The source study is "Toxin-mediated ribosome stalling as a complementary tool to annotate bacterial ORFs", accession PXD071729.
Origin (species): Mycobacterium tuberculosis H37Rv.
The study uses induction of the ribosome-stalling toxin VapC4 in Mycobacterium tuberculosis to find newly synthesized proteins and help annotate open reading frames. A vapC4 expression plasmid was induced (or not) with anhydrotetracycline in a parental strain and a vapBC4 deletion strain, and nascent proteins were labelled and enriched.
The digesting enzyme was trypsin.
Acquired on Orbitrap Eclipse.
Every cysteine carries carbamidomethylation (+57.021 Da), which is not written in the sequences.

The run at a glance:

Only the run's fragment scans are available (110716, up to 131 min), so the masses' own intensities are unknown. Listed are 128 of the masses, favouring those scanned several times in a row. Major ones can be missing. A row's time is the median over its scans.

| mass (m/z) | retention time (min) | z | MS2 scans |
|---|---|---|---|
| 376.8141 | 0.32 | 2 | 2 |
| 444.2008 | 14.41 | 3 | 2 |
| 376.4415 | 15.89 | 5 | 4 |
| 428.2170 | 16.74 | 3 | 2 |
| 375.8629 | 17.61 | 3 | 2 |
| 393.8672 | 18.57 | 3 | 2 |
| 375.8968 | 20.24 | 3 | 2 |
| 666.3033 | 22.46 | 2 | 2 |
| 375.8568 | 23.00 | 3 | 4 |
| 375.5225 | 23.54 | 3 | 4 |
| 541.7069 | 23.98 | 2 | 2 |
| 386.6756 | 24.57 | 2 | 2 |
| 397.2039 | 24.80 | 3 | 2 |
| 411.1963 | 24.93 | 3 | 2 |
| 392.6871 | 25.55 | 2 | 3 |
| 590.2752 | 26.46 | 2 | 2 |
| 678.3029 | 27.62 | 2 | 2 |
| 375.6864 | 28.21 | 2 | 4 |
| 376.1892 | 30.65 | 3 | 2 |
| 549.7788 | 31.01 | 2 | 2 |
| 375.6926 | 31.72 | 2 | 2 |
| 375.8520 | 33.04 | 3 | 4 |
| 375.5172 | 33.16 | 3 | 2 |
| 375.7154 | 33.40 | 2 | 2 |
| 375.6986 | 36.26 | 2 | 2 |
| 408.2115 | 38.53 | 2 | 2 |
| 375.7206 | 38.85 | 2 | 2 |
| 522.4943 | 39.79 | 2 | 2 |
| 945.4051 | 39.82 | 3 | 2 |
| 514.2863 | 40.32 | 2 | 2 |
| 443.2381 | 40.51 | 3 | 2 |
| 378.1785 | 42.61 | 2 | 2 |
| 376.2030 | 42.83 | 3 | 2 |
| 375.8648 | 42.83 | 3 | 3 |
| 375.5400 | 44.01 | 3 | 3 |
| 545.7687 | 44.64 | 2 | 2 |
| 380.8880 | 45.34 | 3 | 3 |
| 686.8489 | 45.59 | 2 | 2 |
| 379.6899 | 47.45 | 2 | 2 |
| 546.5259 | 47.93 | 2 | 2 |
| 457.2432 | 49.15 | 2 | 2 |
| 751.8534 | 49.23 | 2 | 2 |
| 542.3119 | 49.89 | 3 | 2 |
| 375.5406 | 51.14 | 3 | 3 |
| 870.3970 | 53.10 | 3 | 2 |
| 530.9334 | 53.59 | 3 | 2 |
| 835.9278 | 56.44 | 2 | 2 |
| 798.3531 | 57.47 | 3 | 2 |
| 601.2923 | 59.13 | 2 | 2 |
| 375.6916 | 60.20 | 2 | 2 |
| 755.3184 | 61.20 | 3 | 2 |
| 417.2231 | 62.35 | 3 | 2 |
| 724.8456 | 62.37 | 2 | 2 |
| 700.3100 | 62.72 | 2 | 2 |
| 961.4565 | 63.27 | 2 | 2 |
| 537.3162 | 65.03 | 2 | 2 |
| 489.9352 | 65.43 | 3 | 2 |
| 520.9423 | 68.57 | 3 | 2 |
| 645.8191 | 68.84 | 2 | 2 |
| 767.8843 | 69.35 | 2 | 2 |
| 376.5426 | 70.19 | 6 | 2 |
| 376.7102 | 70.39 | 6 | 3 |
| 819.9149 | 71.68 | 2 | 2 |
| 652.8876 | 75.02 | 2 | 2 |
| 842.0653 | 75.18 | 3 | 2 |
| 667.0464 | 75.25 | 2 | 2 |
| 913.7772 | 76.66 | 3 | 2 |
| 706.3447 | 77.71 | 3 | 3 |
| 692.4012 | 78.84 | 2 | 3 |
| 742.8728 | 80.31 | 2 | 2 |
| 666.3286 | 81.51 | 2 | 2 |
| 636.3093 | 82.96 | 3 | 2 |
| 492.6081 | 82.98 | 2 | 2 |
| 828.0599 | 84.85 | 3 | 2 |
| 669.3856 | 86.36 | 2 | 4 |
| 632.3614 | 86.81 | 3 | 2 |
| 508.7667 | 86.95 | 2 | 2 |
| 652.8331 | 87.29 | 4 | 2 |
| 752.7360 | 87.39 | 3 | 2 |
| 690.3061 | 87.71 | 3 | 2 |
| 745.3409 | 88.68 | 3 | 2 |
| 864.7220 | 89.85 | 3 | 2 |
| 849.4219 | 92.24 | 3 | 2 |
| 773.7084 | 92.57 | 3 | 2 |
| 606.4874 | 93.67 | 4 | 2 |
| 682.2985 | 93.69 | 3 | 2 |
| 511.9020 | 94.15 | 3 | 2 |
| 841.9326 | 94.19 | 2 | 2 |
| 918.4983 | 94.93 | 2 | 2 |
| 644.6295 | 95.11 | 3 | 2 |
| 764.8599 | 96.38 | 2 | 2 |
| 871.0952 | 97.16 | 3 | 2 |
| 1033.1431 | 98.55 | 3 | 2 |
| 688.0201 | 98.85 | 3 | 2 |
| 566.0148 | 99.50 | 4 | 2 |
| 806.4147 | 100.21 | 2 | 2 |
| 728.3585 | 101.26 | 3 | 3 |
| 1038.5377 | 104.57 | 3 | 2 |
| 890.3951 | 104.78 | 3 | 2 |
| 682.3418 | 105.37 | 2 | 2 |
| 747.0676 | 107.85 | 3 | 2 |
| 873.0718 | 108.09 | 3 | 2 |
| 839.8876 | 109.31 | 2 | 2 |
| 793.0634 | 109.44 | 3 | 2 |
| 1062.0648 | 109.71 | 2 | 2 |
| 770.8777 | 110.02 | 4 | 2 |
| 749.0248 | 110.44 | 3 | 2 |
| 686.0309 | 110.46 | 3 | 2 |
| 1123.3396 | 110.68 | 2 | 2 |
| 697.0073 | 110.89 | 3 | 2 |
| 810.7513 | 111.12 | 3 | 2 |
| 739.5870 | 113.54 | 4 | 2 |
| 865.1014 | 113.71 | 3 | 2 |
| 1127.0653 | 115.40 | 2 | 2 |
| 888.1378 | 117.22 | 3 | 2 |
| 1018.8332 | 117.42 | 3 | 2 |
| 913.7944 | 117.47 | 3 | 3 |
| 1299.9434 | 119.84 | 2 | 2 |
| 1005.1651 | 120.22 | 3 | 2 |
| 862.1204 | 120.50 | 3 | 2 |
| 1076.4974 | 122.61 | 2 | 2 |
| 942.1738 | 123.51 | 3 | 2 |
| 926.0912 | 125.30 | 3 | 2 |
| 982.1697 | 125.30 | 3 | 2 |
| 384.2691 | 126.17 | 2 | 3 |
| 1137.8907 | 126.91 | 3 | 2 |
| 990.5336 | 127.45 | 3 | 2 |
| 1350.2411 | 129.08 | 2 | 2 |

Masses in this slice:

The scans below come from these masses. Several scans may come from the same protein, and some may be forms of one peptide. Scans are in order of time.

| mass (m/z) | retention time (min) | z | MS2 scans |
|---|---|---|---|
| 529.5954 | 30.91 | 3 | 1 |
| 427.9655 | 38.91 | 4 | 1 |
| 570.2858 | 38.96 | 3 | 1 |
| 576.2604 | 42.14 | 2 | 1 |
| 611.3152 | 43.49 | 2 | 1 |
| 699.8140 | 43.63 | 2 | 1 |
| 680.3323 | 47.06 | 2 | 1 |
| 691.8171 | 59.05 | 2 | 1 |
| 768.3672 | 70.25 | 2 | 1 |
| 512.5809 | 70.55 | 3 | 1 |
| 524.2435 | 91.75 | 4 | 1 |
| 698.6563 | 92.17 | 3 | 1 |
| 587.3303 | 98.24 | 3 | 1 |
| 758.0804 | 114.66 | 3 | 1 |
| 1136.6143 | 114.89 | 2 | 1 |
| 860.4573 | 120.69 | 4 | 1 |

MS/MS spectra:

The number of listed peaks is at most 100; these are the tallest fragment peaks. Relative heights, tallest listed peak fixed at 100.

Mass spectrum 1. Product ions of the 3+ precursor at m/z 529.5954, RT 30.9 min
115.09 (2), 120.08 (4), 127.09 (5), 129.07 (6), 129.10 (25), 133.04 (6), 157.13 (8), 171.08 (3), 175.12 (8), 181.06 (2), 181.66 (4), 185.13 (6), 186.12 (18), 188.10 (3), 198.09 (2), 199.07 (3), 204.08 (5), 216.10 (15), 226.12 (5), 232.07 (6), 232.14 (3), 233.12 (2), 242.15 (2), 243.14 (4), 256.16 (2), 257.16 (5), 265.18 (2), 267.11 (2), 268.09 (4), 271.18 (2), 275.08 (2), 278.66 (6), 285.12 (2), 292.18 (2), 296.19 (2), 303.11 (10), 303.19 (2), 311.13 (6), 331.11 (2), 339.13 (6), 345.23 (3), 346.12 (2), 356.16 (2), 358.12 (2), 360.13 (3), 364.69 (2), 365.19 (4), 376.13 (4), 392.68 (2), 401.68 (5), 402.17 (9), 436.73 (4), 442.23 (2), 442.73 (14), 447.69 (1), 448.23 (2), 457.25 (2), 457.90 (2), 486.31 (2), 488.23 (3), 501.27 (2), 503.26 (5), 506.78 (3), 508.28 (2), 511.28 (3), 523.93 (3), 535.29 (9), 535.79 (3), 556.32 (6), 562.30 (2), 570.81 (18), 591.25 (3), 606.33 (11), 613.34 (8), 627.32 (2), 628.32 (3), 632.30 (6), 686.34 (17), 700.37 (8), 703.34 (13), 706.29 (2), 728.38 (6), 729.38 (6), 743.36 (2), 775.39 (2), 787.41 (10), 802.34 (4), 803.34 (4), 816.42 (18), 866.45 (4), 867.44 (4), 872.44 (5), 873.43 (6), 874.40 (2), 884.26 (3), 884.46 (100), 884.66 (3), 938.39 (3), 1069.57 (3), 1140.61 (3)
Proposed sequence: TNCAAGKPSSGPNLGR, 99%
What each peak is: 175.12 y1, 232.14 y2, 345.23 y3, 556.32 y5, 278.66 y5++, 613.34 y6, 700.37 y7, 787.41 y8, 884.46 y9, 442.73 y9++, 506.78 y10++, 1069.57 y11, 535.29 y11++, 1140.61 y12, 570.81 y12++, 606.33 y13++, 686.34 y14++, 457.90 y14+++, 743.36 y15++, 216.10 b2, 376.13 b3, 866.45 y9-H2O, 562.30 y12-NH3++, 198.09 b2-H2O, 199.07 b2-NH3, 358.12 b3-H2O, 188.10 a2, 129.07 int(AG), 186.12 int(GK), 204.08 int(CA-CO), 232.07 int(CA), 257.16 int(AGK), 275.08 int(NC), 303.11 int(CAA), 346.12 int(NCA), 356.16 int(SGPN), 360.13 int(CAAG), 133.04 immonium C(cam), 867.44 y9-H2O 13C

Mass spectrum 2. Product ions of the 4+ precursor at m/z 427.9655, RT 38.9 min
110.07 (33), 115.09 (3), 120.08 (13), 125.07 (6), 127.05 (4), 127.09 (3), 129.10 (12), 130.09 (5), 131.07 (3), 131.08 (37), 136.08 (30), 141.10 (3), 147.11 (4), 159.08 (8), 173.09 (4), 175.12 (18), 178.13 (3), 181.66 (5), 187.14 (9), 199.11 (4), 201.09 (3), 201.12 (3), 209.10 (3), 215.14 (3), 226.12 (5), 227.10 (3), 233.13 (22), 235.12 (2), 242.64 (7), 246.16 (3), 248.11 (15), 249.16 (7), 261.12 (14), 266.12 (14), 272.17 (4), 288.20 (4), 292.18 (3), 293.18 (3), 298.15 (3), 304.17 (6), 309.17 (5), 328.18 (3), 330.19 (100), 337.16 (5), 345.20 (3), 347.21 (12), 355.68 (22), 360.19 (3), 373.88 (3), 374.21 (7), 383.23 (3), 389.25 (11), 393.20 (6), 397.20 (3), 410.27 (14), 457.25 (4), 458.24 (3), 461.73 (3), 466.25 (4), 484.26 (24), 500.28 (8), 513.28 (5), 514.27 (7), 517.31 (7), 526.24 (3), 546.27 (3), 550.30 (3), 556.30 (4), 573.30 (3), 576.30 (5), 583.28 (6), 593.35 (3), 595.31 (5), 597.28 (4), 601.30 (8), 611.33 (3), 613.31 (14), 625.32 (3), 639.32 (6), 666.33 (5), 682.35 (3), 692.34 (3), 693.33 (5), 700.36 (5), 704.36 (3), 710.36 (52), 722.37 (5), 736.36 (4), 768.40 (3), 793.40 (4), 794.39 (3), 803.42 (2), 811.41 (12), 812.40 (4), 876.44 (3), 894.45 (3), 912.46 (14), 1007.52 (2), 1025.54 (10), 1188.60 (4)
Proposed sequence: SAGAHPYLTTPEHTAR, 99%
What each peak is: 175.12 y1, 246.16 y2, 347.21 y3, 484.26 y4, 242.64 y4++, 613.31 y5, 710.36 y6, 355.68 y6++, 811.41 y7, 912.46 y8, 1025.54 y9, 513.28 y9++, 1188.60 y10, 159.08 b2, 261.12 b6++, 466.25 y4-H2O, 595.31 y5-H2O, 298.15 y5-H2O++, 692.34 y6-H2O, 693.33 y6-NH3, 793.40 y7-H2O, 794.39 y7-NH3, 397.20 y7-H2O++, 894.45 y8-H2O, 1007.52 y9-H2O, 131.08 a2, 173.09 int(TA), 187.14 int(LT-CO), 199.11 int(TP), 209.10 int(AH), 215.14 int(LT), 227.10 int(PE), 235.12 int(HP), 266.12 int(GAH), 337.16 int(AGAH), 374.21 int(PYL), 576.30 int(PYLTT), 110.07 immonium H, 136.08 immonium Y

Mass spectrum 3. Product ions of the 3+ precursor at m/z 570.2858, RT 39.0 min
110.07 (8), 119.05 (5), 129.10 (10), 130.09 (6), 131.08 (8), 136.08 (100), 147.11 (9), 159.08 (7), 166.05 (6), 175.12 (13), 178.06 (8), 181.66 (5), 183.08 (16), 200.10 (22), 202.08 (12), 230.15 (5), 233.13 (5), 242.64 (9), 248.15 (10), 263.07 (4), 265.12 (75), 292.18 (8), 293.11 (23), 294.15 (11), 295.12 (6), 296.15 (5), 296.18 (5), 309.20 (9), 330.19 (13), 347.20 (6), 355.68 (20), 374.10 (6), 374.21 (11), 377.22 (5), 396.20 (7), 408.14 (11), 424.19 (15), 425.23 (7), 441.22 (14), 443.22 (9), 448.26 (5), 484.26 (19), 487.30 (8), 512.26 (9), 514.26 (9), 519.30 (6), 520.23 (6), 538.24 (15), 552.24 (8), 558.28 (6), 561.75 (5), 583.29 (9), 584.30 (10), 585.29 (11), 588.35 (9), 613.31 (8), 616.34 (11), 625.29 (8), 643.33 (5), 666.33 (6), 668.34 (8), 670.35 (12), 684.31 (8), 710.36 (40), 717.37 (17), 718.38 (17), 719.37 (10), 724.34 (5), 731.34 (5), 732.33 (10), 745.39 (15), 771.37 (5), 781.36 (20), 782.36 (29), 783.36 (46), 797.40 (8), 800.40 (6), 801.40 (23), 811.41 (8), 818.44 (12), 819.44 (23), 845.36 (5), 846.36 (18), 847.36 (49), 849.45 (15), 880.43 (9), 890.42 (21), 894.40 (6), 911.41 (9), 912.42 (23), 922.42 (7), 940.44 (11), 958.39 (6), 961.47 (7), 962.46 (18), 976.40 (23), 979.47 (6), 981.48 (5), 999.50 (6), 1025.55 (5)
The same neutral mass as scan 2, at another charge and at about the same time. The peaks in common include scan 2's y3, y4, y4++, y5, y6, y6++, y7 and y9.
Proposed sequence: SAGAHPYLTTPEHTAR, 99%
What each peak is: 175.12 y1, 347.20 y3, 484.26 y4, 242.64 y4++, 613.31 y5, 710.36 y6, 355.68 y6++, 811.41 y7, 1025.55 y9, 643.33 y11++, 159.08 b2, 424.19 b5, 684.31 b7, 797.40 b8, 999.50 b10, 880.43 b9-H2O, 981.48 b10-H2O, 131.08 a2, 396.20 a5, 200.10 int(AGA), 110.07 immonium H, 136.08 immonium Y

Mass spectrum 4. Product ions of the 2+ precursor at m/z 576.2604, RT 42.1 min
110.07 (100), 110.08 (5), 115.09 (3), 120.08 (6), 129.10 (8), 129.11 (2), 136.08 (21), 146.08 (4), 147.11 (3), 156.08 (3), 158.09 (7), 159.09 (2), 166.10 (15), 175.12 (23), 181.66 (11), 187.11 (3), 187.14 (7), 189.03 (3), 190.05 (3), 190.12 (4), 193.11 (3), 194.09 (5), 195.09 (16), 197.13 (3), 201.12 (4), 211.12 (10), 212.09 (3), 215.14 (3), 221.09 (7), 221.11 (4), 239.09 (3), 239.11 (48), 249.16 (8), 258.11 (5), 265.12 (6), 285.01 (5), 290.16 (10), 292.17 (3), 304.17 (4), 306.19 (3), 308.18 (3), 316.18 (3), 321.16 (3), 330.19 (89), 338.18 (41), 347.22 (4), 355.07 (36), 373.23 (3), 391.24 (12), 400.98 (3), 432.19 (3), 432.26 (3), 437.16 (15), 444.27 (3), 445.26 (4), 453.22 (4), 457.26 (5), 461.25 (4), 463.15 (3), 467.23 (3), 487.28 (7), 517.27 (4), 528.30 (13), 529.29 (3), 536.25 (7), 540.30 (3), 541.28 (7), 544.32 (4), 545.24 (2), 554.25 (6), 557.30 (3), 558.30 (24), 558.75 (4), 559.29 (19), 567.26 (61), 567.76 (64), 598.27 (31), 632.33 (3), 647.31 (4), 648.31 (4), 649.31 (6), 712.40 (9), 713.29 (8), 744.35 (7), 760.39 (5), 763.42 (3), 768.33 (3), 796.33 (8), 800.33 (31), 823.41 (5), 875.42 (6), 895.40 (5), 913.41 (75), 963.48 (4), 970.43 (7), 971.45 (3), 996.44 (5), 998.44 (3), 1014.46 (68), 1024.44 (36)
Proposed sequence: HAEM(ox)ISEYR, 98%
What each peak is: 175.12 y1, 338.18 y2, 554.25 y4, 1014.46 y8, 598.27 b5, 158.09 y1-NH3, 321.16 y2-NH3, 536.25 y4-H2O, 996.44 y8-H2O, 796.33 b7-H2O, 913.41 b8-CH4SO, 567.26 p-H2O++, 110.07 immonium H, 136.08 immonium Y, 567.76 p-H2O++ 13C

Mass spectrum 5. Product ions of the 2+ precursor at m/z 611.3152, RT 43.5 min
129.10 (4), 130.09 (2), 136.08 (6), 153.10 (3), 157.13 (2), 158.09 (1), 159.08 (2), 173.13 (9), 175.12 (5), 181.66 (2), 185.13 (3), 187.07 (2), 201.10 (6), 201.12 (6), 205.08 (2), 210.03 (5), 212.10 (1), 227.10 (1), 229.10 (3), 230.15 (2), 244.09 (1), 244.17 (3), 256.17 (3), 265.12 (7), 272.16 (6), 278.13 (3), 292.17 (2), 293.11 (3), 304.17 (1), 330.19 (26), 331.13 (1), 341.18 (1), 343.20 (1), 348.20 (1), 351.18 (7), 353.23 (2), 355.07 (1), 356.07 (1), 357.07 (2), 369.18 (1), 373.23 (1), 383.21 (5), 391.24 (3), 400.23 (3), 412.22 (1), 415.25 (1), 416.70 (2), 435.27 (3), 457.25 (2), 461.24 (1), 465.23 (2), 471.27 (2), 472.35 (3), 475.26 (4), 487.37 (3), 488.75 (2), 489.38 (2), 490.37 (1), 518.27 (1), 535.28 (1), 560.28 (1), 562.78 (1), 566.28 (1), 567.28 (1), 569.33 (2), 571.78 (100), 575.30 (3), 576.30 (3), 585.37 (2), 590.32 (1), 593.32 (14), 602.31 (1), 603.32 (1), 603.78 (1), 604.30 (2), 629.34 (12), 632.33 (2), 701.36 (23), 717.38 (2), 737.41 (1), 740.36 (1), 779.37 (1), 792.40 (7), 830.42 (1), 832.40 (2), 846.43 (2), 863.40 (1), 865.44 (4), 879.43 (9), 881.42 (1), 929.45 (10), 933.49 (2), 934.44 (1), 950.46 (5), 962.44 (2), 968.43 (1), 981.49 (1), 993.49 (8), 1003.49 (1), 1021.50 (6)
Proposed sequence: SLAASYGTAPAGR, 99%
What each peak is: 175.12 y1, 400.23 y4, 471.27 y5, 629.34 y7, 792.40 y8, 879.43 y9, 950.46 y10, 1021.50 y11, 201.12 b2, 272.16 b3, 343.20 b4, 158.09 y1-NH3, 1003.49 y11-H2O, 412.22 b5-H2O, 173.13 a2, 244.17 a3, 602.31 p-H2O++, 136.08 immonium Y
Likely interfering peptide: YEPMPESAAAR (2+), giving 293.11 b2, 475.26 y5, 604.30 y6, 701.36 y7, 832.40 y8, 929.45 y9

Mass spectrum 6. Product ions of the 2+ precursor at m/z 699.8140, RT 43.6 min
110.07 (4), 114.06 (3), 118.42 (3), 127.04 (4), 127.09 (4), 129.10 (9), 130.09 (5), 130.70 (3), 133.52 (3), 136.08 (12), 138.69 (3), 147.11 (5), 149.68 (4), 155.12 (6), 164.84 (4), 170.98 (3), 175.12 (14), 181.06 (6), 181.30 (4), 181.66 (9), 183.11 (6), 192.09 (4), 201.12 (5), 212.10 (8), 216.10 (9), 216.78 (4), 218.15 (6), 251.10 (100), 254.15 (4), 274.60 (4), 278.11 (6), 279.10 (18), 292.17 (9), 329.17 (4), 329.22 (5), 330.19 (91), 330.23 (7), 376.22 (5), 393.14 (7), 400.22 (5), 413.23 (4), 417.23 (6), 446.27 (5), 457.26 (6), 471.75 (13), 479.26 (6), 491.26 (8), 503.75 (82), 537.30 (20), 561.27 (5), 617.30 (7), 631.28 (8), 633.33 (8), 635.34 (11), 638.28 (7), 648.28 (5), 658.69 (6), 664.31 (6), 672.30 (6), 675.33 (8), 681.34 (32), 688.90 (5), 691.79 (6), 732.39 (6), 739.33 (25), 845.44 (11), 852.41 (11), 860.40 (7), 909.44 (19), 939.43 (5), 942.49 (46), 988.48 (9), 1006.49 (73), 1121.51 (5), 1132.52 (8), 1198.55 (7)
Proposed sequence: DYNPGLTM(ox)DSAAK, 99%
What each peak is: 147.11 y1, 218.15 y2, 376.22 y4, 638.28 y6, 739.33 y7, 852.41 y8, 909.44 y9, 1006.49 y10, 503.75 y10++, 279.10 b2, 393.14 b3, 129.10 y1-H2O, 130.09 y1-NH3, 201.12 y2-NH3, 675.33 y7-CH4SO, 845.44 y9-CH4SO, 942.49 y10-CH4SO, 988.48 y10-H2O, 471.75 y10-CH4SO++, 251.10 a2, 212.10 int(NP), 278.11 int(YN), 631.28 int(PGLTM(ox)D), 136.08 immonium Y

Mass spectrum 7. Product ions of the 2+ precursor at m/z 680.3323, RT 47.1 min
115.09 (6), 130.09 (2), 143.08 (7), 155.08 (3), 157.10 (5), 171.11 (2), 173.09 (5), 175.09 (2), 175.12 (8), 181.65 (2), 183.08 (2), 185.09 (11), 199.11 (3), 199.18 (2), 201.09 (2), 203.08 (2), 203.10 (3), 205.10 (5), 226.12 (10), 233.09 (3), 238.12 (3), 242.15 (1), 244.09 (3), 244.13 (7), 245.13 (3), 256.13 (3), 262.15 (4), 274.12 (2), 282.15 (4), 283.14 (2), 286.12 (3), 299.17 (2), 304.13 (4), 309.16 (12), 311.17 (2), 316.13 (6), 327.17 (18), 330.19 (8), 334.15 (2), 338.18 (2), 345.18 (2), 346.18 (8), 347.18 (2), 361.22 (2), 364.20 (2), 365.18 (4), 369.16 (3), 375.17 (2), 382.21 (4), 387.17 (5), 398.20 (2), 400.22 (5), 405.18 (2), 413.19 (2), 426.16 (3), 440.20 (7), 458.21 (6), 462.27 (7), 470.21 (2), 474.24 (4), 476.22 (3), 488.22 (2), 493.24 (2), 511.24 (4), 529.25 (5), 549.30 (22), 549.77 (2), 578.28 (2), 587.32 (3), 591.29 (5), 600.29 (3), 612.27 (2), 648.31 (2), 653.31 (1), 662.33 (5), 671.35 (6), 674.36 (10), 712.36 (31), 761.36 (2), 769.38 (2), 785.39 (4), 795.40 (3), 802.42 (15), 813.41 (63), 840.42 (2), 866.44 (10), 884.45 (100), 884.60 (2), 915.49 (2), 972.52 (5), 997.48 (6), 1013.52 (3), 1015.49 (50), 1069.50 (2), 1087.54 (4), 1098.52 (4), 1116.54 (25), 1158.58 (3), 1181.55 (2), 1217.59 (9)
Proposed sequence: AATTMATYSTVSR, 99%
What each peak is: 175.12 y1, 262.15 y2, 361.22 y3, 462.27 y4, 549.30 y5, 712.36 y6, 813.41 y7, 884.45 y8, 1015.49 y9, 1116.54 y10, 1217.59 y11, 143.08 b2, 244.13 b3, 345.18 b4, 476.22 b5, 1098.52 b11, 245.13 y2-NH3, 795.40 y7-H2O, 398.20 y7-H2O++, 866.44 y8-H2O, 997.48 y9-H2O, 549.77 y10-H2O++, 600.29 y11-H2O++, 226.12 b3-H2O, 327.17 b4-H2O, 458.21 b5-H2O, 529.25 b6-H2O, 115.09 a2, 155.08 int(AT-H2O), 173.09 int(AT), 175.09 int(MA-CO), 185.09 int(TT-H2O), 203.08 int(MA), 203.10 int(TT), 205.10 int(TM-CO), 233.09 int(TM), 286.12 int(TMA-H2O), 304.13 int(TMA), 316.13 int(TTM-H2O), 334.15 int(TTM), 405.18 int(ATTM)
Likely interfering peptide: EAADGIQSLQGNR (2+), giving 201.09 b2, 346.18 y3, 474.24 y4, 587.32 y5, 674.36 y6, 802.42 y7, 972.52 y9, 1158.58 y11

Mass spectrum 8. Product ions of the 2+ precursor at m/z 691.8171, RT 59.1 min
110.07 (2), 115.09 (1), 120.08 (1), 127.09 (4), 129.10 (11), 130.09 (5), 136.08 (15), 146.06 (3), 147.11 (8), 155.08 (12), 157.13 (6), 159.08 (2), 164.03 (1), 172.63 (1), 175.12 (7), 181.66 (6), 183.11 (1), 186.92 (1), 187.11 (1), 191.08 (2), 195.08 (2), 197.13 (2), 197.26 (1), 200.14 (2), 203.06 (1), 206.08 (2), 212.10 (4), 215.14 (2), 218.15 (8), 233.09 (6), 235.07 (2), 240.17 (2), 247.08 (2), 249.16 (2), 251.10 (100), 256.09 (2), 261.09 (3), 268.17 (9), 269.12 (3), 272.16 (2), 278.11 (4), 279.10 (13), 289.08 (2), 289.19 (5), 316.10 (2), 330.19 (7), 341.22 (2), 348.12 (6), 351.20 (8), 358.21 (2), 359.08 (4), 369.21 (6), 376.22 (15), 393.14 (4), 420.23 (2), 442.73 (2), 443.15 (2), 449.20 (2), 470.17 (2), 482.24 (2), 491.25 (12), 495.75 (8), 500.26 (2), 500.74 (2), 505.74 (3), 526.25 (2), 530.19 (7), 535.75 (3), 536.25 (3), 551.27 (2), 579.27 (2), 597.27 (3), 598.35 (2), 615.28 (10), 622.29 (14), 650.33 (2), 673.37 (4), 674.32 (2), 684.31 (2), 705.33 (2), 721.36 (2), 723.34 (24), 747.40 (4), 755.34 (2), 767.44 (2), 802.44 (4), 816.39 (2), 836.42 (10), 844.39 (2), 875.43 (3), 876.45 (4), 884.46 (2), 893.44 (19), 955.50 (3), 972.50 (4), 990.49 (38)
Against scan 6, the neutral mass is about 15.99 Da lighter. The peaks in common include scan 6's b2, b3, y1, y2 and y4. Shifted by that mass: that scan's y6 to 622.29, y7 to 723.34, y8 to 836.42, y9 to 893.44, y10 to 990.49.
Proposed sequence: DYNPGLTMDSAAK, 99%
What each peak is: 147.11 y1, 218.15 y2, 289.19 y3, 376.22 y4, 491.25 y5, 622.29 y6, 723.34 y7, 836.42 y8, 893.44 y9, 990.49 y10, 495.75 y10++, 279.10 b2, 393.14 b3, 129.10 y1-H2O, 130.09 y1-NH3, 200.14 y2-H2O, 272.16 y3-NH3, 358.21 y4-H2O, 705.33 y7-H2O, 875.43 y9-H2O, 261.09 b2-H2O, 530.19 b5-NH3, 251.10 a2, 127.09 int(PG-CO), 155.08 int(PG), 159.08 int(SA), 197.13 int(LT-H2O), 212.10 int(NP), 215.14 int(LT), 247.08 int(MD), 268.17 int(PGL), 269.12 int(NPG), 278.11 int(YN), 348.12 int(TMD), 369.21 int(PGLT), 500.26 int(PGLTM), 615.28 int(PGLTMD), 136.08 immonium Y

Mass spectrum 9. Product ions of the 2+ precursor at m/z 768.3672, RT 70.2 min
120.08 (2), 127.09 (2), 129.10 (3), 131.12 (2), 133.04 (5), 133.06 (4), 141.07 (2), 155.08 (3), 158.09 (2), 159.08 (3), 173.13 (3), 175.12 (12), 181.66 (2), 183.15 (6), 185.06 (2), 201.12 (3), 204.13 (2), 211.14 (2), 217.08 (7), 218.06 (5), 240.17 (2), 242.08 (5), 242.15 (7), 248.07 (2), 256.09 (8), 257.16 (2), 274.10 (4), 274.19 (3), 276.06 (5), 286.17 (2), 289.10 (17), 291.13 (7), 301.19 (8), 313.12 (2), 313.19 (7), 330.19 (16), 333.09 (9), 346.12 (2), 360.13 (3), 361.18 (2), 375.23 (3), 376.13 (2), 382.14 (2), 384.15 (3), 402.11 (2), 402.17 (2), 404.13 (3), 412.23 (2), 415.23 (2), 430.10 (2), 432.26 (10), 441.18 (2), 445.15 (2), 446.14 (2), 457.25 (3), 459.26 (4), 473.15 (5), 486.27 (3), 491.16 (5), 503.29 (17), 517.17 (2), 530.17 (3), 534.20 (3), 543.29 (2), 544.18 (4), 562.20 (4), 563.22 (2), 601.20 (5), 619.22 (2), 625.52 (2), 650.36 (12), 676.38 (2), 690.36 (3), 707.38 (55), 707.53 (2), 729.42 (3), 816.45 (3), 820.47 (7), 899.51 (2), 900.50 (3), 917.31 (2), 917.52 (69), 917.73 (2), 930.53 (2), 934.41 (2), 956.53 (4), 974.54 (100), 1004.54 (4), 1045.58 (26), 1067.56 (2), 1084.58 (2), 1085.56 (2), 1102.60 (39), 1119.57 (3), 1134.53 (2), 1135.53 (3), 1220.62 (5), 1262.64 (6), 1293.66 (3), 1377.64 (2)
Proposed sequence: ASDCGAGPIGFAGTVR, 99%
What each peak is: 175.12 y1, 274.19 y2, 375.23 y3, 432.26 y4, 503.29 y5, 650.36 y6, 707.38 y7, 820.47 y8, 917.52 y9, 459.26 y9++, 974.54 y10, 1045.58 y11, 1102.60 y12, 1262.64 y13, 1377.64 y14, 159.08 b2, 274.10 b3, 491.16 b5, 562.20 b6, 619.22 b7, 158.09 y1-NH3, 257.16 y2-NH3, 415.23 y4-NH3, 486.27 y5-NH3, 690.36 y7-NH3, 899.51 y9-H2O, 900.50 y9-NH3, 956.53 y10-H2O, 1084.58 y12-H2O, 1085.56 y12-NH3, 543.29 y12-NH3++, 141.07 b2-H2O, 256.09 b3-H2O, 473.15 b5-H2O, 544.18 b6-H2O, 601.20 b7-H2O, 127.09 int(GP-CO), 155.08 int(GP), 173.13 int(TV-CO), 183.15 int(PI-CO), 201.12 int(TV), 211.14 int(PI), 218.06 int(CG), 248.07 int(DC-CO), 276.06 int(DC), 289.10 int(CGA), 333.09 int(DCG), 346.12 int(CGAG), 404.13 int(DCGA), 120.08 immonium F, 133.04 immonium C(cam)

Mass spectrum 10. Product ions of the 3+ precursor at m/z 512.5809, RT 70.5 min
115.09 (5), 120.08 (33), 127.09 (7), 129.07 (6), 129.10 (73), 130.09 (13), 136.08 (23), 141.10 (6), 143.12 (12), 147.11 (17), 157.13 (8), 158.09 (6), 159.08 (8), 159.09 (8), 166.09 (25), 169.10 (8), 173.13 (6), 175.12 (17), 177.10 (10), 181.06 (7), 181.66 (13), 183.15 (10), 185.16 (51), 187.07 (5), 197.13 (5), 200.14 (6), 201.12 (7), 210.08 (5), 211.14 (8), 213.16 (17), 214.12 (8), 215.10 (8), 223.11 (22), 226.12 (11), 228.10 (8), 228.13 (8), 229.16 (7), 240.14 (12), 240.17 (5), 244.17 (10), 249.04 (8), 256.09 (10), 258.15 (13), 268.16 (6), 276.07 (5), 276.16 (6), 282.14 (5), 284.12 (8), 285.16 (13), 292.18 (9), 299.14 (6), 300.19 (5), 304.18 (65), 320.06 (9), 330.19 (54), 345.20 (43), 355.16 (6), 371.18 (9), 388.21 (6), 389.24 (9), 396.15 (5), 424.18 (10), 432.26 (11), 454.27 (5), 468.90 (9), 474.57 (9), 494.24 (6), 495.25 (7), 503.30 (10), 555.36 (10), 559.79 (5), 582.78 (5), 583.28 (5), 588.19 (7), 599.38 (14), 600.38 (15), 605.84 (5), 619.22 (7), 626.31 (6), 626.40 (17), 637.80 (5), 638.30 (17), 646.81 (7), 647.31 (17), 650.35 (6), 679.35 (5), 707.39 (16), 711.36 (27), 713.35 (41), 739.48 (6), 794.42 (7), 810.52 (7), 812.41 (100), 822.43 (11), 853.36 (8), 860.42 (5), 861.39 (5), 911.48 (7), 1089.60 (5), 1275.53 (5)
The same neutral mass as scan 9, at another charge and at about the same time. Shared peaks include that scan's b2, b7, y1, y4, y5, y6 and y7.
Proposed sequence: ASDCGAGPIGFAGTVR, 90%
What each peak is: 175.12 y1, 432.26 y4, 503.30 y5, 650.35 y6, 707.39 y7, 159.08 b2, 619.22 b7, 158.09 y1-NH3, 256.09 b3-H2O, 120.08 immonium F
Likely interfering peptide: VNAIAPGLIR (2+), giving 214.12 b2, 285.16 b3, 555.36 y5, 626.40 y6, 810.52 y8

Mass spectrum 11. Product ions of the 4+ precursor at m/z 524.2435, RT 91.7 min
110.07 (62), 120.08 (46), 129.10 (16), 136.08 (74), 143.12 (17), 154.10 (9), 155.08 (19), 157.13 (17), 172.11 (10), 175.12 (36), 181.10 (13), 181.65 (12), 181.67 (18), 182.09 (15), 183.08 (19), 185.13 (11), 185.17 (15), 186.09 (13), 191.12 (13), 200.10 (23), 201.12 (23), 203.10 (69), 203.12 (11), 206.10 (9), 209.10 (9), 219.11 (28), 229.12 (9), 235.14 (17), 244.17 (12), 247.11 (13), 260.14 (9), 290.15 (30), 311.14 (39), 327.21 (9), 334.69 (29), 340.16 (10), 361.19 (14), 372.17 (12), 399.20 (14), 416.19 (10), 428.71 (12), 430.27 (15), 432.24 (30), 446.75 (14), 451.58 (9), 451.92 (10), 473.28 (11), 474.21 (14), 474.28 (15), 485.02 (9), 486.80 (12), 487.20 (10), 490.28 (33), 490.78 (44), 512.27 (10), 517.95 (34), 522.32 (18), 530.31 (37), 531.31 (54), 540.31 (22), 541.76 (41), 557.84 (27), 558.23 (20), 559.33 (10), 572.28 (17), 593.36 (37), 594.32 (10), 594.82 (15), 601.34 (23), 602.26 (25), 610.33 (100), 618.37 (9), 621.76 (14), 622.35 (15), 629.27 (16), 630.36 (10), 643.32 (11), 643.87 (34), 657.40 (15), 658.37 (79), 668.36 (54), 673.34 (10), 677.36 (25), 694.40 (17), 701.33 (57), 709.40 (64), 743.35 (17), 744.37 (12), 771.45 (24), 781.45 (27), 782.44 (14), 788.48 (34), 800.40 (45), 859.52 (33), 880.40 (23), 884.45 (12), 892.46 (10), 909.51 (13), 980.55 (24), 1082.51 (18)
Proposed sequence: FAAIASGAYCPEHLEHHPS, 90%
What each peak is: 203.10 y2, 340.16 y3, 428.71 y7++, 1082.51 y9, 541.76 y9++, 219.11 b2, 290.15 b3, 474.28 b5, 701.33 y6-H2O, 191.12 a2, 743.35 int(PEHLEH), 110.07 immonium H, 120.08 immonium F, 136.08 immonium Y
Likely interfering peptide: QAQYVAQLHVWAR (3+), giving 175.12 y1, 200.10 b2, 432.24 y3, 531.31 y4, 668.36 y5, 781.45 y6, 909.51 y7, 980.55 y8

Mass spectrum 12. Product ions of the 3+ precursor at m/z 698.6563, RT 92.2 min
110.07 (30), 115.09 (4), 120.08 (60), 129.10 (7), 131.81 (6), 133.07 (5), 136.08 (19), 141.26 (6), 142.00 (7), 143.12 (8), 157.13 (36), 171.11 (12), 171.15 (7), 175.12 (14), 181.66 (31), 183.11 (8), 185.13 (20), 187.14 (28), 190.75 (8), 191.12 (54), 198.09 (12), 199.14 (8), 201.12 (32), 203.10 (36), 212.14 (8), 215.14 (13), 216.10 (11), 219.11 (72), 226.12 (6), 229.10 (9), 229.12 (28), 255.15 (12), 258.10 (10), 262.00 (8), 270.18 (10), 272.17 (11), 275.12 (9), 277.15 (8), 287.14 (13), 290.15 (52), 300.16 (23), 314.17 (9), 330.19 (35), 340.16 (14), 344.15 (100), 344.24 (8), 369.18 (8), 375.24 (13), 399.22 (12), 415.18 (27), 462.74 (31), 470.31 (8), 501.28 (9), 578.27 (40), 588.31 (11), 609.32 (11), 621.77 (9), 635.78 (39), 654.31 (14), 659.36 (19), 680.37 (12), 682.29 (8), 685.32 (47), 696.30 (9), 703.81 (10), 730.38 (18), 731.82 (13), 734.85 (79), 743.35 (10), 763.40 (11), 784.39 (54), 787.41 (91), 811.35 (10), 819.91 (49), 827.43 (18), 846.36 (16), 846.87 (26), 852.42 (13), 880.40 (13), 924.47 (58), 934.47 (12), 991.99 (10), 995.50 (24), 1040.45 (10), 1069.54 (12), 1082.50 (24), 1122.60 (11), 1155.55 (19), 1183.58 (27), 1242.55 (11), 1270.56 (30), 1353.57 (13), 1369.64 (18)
Same neutral mass as scan 11, in a different charge state and at about the same time. Shared peaks include scan 11's b2, b3, y2, y3 and y9.
Proposed sequence: FAAIASGAYCPEHLEHHPS, 90%
What each peak is: 203.10 y2, 340.16 y3, 1082.50 y9, 1242.55 y10, 621.77 y10++, 846.36 y15++, 219.11 b2, 290.15 b3, 852.42 b9, 191.12 a2, 198.09 int(ASG-H2O), 216.10 int(ASG), 287.14 int(ASGA), 743.35 int(PEHLEH), 110.07 immonium H, 120.08 immonium F, 136.08 immonium Y, 846.87 y15++ 13C
Likely interfering peptide: LDDLAVVVDCAHGAASSAAPR (3+), giving 175.12 y1, 229.12 b2, 344.15 b3, 501.28 y5, 588.31 y6, 730.38 y8, 787.41 y9, 924.47 y10, 995.50 y11, 1270.56 y13

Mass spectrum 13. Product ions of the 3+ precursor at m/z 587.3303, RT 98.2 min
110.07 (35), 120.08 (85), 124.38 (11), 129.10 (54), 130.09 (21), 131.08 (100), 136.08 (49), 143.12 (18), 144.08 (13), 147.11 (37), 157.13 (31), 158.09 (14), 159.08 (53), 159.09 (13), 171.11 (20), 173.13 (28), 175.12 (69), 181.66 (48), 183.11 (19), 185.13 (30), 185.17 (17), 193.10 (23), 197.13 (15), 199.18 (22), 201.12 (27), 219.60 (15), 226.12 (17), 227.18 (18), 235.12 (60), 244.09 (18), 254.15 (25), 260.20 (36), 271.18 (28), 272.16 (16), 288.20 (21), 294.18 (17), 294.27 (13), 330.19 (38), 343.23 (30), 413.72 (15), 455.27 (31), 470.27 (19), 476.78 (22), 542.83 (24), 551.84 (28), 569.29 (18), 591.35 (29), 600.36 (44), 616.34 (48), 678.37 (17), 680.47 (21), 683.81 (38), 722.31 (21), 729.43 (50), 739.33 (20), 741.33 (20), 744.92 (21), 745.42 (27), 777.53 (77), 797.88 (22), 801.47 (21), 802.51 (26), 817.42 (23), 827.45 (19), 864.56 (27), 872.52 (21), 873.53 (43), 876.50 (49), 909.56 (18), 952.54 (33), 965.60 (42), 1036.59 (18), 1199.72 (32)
Proposed sequence: SALSAMPHTSPPPLILK, 99%
What each peak is: 147.11 y1, 260.20 y2, 680.47 y6, 777.53 y7, 864.56 y8, 965.60 y9, 551.84 y10++, 1199.72 y11, 600.36 y11++, 744.92 y14++, 159.08 b2, 272.16 b3, 129.10 y1-H2O, 130.09 y1-NH3, 542.83 y10-H2O++, 254.15 b3-H2O, 131.08 a2, 110.07 immonium H, 745.42 y14++ 13C

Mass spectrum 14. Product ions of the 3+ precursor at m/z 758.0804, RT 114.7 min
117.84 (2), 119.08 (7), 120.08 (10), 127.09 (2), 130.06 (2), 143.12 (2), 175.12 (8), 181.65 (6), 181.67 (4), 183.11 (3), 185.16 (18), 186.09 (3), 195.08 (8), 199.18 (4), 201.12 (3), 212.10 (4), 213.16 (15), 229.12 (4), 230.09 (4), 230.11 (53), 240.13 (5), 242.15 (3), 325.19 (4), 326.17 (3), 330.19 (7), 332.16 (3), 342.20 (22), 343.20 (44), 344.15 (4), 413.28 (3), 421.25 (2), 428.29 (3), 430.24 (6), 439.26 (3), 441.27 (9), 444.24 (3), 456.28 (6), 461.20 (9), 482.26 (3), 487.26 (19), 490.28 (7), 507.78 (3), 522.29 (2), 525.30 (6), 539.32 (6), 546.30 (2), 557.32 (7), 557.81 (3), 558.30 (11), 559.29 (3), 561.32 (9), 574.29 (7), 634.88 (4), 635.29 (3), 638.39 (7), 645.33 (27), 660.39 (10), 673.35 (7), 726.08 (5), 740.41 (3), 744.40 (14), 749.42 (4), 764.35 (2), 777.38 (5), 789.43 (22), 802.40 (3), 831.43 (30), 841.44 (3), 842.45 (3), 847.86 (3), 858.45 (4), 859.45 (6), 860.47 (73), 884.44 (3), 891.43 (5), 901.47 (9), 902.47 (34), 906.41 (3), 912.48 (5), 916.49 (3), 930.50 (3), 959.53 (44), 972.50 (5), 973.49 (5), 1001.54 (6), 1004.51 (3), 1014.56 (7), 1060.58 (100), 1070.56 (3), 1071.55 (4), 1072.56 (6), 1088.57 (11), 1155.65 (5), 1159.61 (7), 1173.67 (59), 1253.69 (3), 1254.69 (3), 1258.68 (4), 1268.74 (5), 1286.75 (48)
Proposed sequence: IVEVPYAEIVASVASVSAGPGTR, 99%
What each peak is: 175.12 y1, 430.24 y4, 487.26 y5, 558.30 y6, 645.33 y7, 744.40 y8, 831.43 y9, 902.47 y10, 1001.54 y11, 1088.57 y12, 1159.61 y13, 1258.68 y14, 916.49 y19++, 213.16 b2, 342.20 b3, 441.27 b4, 901.47 b8, 1014.56 b9, 1070.56 y12-H2O, 1071.55 y12-NH3, 1253.69 b12-H2O, 185.16 a2, 413.28 a4, 212.10 int(GPG), 326.17 int(EVP), 332.16 int(PYA), 461.20 int(PYAE), 574.29 int(PYAEI), 673.35 int(PYAEIV), 1254.69 b12-H2O 13C
Likely interfering peptide: TQLLTVAEVAALMR (2+), giving 230.11 b2, 343.20 b3, 456.28 b4, 490.28 y4, 561.32 y5, 660.39 y6, 789.43 y7, 860.47 y8, 959.53 y9, 1060.58 y10, 1173.67 y11, 1286.75 y12

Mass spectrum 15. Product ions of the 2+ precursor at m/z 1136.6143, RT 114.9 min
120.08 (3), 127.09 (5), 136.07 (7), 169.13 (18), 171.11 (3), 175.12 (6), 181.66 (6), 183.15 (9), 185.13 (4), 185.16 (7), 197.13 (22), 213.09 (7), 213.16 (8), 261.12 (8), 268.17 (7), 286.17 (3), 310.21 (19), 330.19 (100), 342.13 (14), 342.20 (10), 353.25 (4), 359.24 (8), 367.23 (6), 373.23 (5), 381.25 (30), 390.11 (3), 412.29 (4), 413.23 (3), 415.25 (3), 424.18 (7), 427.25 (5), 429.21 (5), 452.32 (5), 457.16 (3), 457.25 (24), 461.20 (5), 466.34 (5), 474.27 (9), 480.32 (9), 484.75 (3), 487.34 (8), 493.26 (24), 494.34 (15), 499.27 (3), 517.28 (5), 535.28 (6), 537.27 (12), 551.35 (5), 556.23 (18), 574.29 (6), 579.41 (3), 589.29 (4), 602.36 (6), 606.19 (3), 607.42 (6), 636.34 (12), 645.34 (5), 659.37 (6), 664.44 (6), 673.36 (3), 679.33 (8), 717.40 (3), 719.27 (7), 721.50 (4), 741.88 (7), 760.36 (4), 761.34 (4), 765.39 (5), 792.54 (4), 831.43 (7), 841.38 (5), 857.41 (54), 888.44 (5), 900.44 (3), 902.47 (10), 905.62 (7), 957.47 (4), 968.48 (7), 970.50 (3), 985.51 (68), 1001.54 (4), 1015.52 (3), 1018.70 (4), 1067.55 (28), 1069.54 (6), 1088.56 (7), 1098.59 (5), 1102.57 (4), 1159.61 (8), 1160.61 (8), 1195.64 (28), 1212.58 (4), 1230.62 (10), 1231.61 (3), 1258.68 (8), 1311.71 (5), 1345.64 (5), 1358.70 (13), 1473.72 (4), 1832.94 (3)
Same neutral mass as scan 14, at another charge and at about the same time. The peaks in common include scan 14's y1, y7, y9, y10, y11, y12, y13 and y14.
Proposed sequence: IVEVPYAEIVASVASVSAGPGTR, 90%
What each peak is: 175.12 y1, 645.34 y7, 831.43 y9, 902.47 y10, 1001.54 y11, 1088.56 y12, 1159.61 y13, 1258.68 y14, 213.16 b2, 342.20 b3, 185.16 a2, 136.07 immonium Y, 1160.61 y13 13C
Likely interfering peptide: KLGIPVIAILDTNCDPDEVDYPIPGNDDAIR (3+), giving 359.24 y3, 412.29 b4, 474.27 y4, 589.29 y5, 721.50 b7, 760.36 y7, 792.54 b8, 857.41 y8, 905.62 b9, 970.50 y9, 1067.55 y10, 1345.64 y12

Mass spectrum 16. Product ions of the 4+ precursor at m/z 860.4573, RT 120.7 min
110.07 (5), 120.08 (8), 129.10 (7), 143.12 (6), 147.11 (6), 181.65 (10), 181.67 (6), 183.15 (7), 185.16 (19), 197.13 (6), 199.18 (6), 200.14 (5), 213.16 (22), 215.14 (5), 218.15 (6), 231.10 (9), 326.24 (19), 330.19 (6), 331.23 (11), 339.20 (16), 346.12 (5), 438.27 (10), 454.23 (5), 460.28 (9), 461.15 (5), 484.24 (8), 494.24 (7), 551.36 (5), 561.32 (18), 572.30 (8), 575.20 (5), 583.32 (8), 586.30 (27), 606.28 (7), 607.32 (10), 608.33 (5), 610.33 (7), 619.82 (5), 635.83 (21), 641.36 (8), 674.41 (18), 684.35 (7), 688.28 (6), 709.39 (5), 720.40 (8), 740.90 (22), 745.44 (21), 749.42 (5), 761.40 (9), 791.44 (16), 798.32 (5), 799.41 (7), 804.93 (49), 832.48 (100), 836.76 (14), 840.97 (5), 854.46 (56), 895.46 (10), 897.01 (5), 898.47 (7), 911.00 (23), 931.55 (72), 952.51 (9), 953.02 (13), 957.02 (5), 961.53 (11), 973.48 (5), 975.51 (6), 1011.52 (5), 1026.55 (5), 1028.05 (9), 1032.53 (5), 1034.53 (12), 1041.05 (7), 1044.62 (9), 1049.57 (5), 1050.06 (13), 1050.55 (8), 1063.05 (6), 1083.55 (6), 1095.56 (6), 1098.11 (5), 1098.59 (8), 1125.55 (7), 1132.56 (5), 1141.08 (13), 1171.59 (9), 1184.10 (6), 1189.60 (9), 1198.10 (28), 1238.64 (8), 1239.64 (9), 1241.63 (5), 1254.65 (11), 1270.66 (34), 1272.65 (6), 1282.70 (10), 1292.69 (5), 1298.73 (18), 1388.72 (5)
Proposed sequence: LNEHLLAGADHVPIQVLTEDDNLVSALTELAK, 99%
What each peak is: 147.11 y1, 218.15 y2, 331.23 y3, 460.28 y4, 561.32 y5, 674.41 y6, 745.44 y7, 832.48 y8, 931.55 y9, 1044.62 y10, 1388.72 y13, 494.24 b4, 607.32 b5, 720.40 b6, 791.44 b7, 1034.53 b10, 1171.59 b11, 586.30 b11++, 1270.66 b12, 635.83 b12++, 684.35 b13++, 740.90 b14++, 804.93 b15++, 854.46 b16++, 911.00 b17++, 961.53 b18++, 641.36 b18+++, 1083.55 b20++, 1141.08 b21++, 1198.10 b22++, 1254.65 b23++, 836.76 b23+++, 129.10 y1-H2O, 1028.05 y19-NH3++, 952.51 b18-H2O++, 953.02 b18-NH3++, 1132.56 b21-NH3++, 1189.60 b22-NH3++, 200.14 a2, 185.16 int(VL-CO), 197.13 int(VP), 213.16 int(VL), 215.14 int(LT), 231.10 int(TE), 339.20 int(PIQ), 346.12 int(TED), 438.27 int(VPIQ), 461.15 int(TEDD), 551.36 int(PIQVL), 110.07 immonium H

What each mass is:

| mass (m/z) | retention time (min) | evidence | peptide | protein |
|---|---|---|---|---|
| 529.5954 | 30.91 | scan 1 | TNCAAGKPSSGPNLGR | Conserved protein (I6X7D4) |
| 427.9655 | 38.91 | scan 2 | SAGAHPYLTTPEHTAR | Conserved protein (I6X7D4) |
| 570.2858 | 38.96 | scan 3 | SAGAHPYLTTPEHTAR | Conserved protein (I6X7D4) |
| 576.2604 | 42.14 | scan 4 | HAEM(ox)ISEYR | Conserved protein (I6X7D4) |
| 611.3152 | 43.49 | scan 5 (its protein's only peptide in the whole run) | SLAASYGTAPAGR | mbtC (rests on one peptide) |
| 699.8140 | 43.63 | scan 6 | DYNPGLTM(ox)DSAAK | Conserved protein (O07222) |
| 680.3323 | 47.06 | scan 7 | AATTMATYSTVSR | PPE20 |
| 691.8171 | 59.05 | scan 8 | DYNPGLTMDSAAK | Conserved protein (O07222) |
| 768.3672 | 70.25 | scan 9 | ASDCGAGPIGFAGTVR | PPE20 |
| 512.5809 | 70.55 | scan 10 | ASDCGAGPIGFAGTVR | PPE20 |
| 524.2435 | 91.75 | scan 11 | FAAIASGAYCPEHLEHHPS | Conserved protein (O07222) |
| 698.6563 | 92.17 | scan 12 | FAAIASGAYCPEHLEHHPS | Conserved protein (O07222) |
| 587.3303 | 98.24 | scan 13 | SALSAMPHTSPPPLILK | PPE20 |
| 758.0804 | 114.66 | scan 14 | IVEVPYAEIVASVASVSAGPGTR | hsaG |
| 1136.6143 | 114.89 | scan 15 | IVEVPYAEIVASVASVSAGPGTR | hsaG |
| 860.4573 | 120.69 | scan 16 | LNEHLLAGADHVPIQVLTEDDNLVSALTELAK | Conserved protein (I6X7D4) |

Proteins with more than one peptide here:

- Scans 1, 2, 3, 4 and 16: 4 peptides of Conserved protein (Rv3463, I6X7D4). These scans cover residues 2-17, 104-112, 152-167 and 249-280 of its 285 residues.
- Scans 6, 8, 11 and 12: 2 peptides of Conserved protein (Rv1810, O07222). These scans cover residues 87-118 of its 118 residues.
- Scans 7, 9, 10 and 13: 3 peptides of Uncharacterized PPE family protein PPE20 (PPE20, P9WI23). These scans cover residues 149-178 and 482-497 of its 539 residues.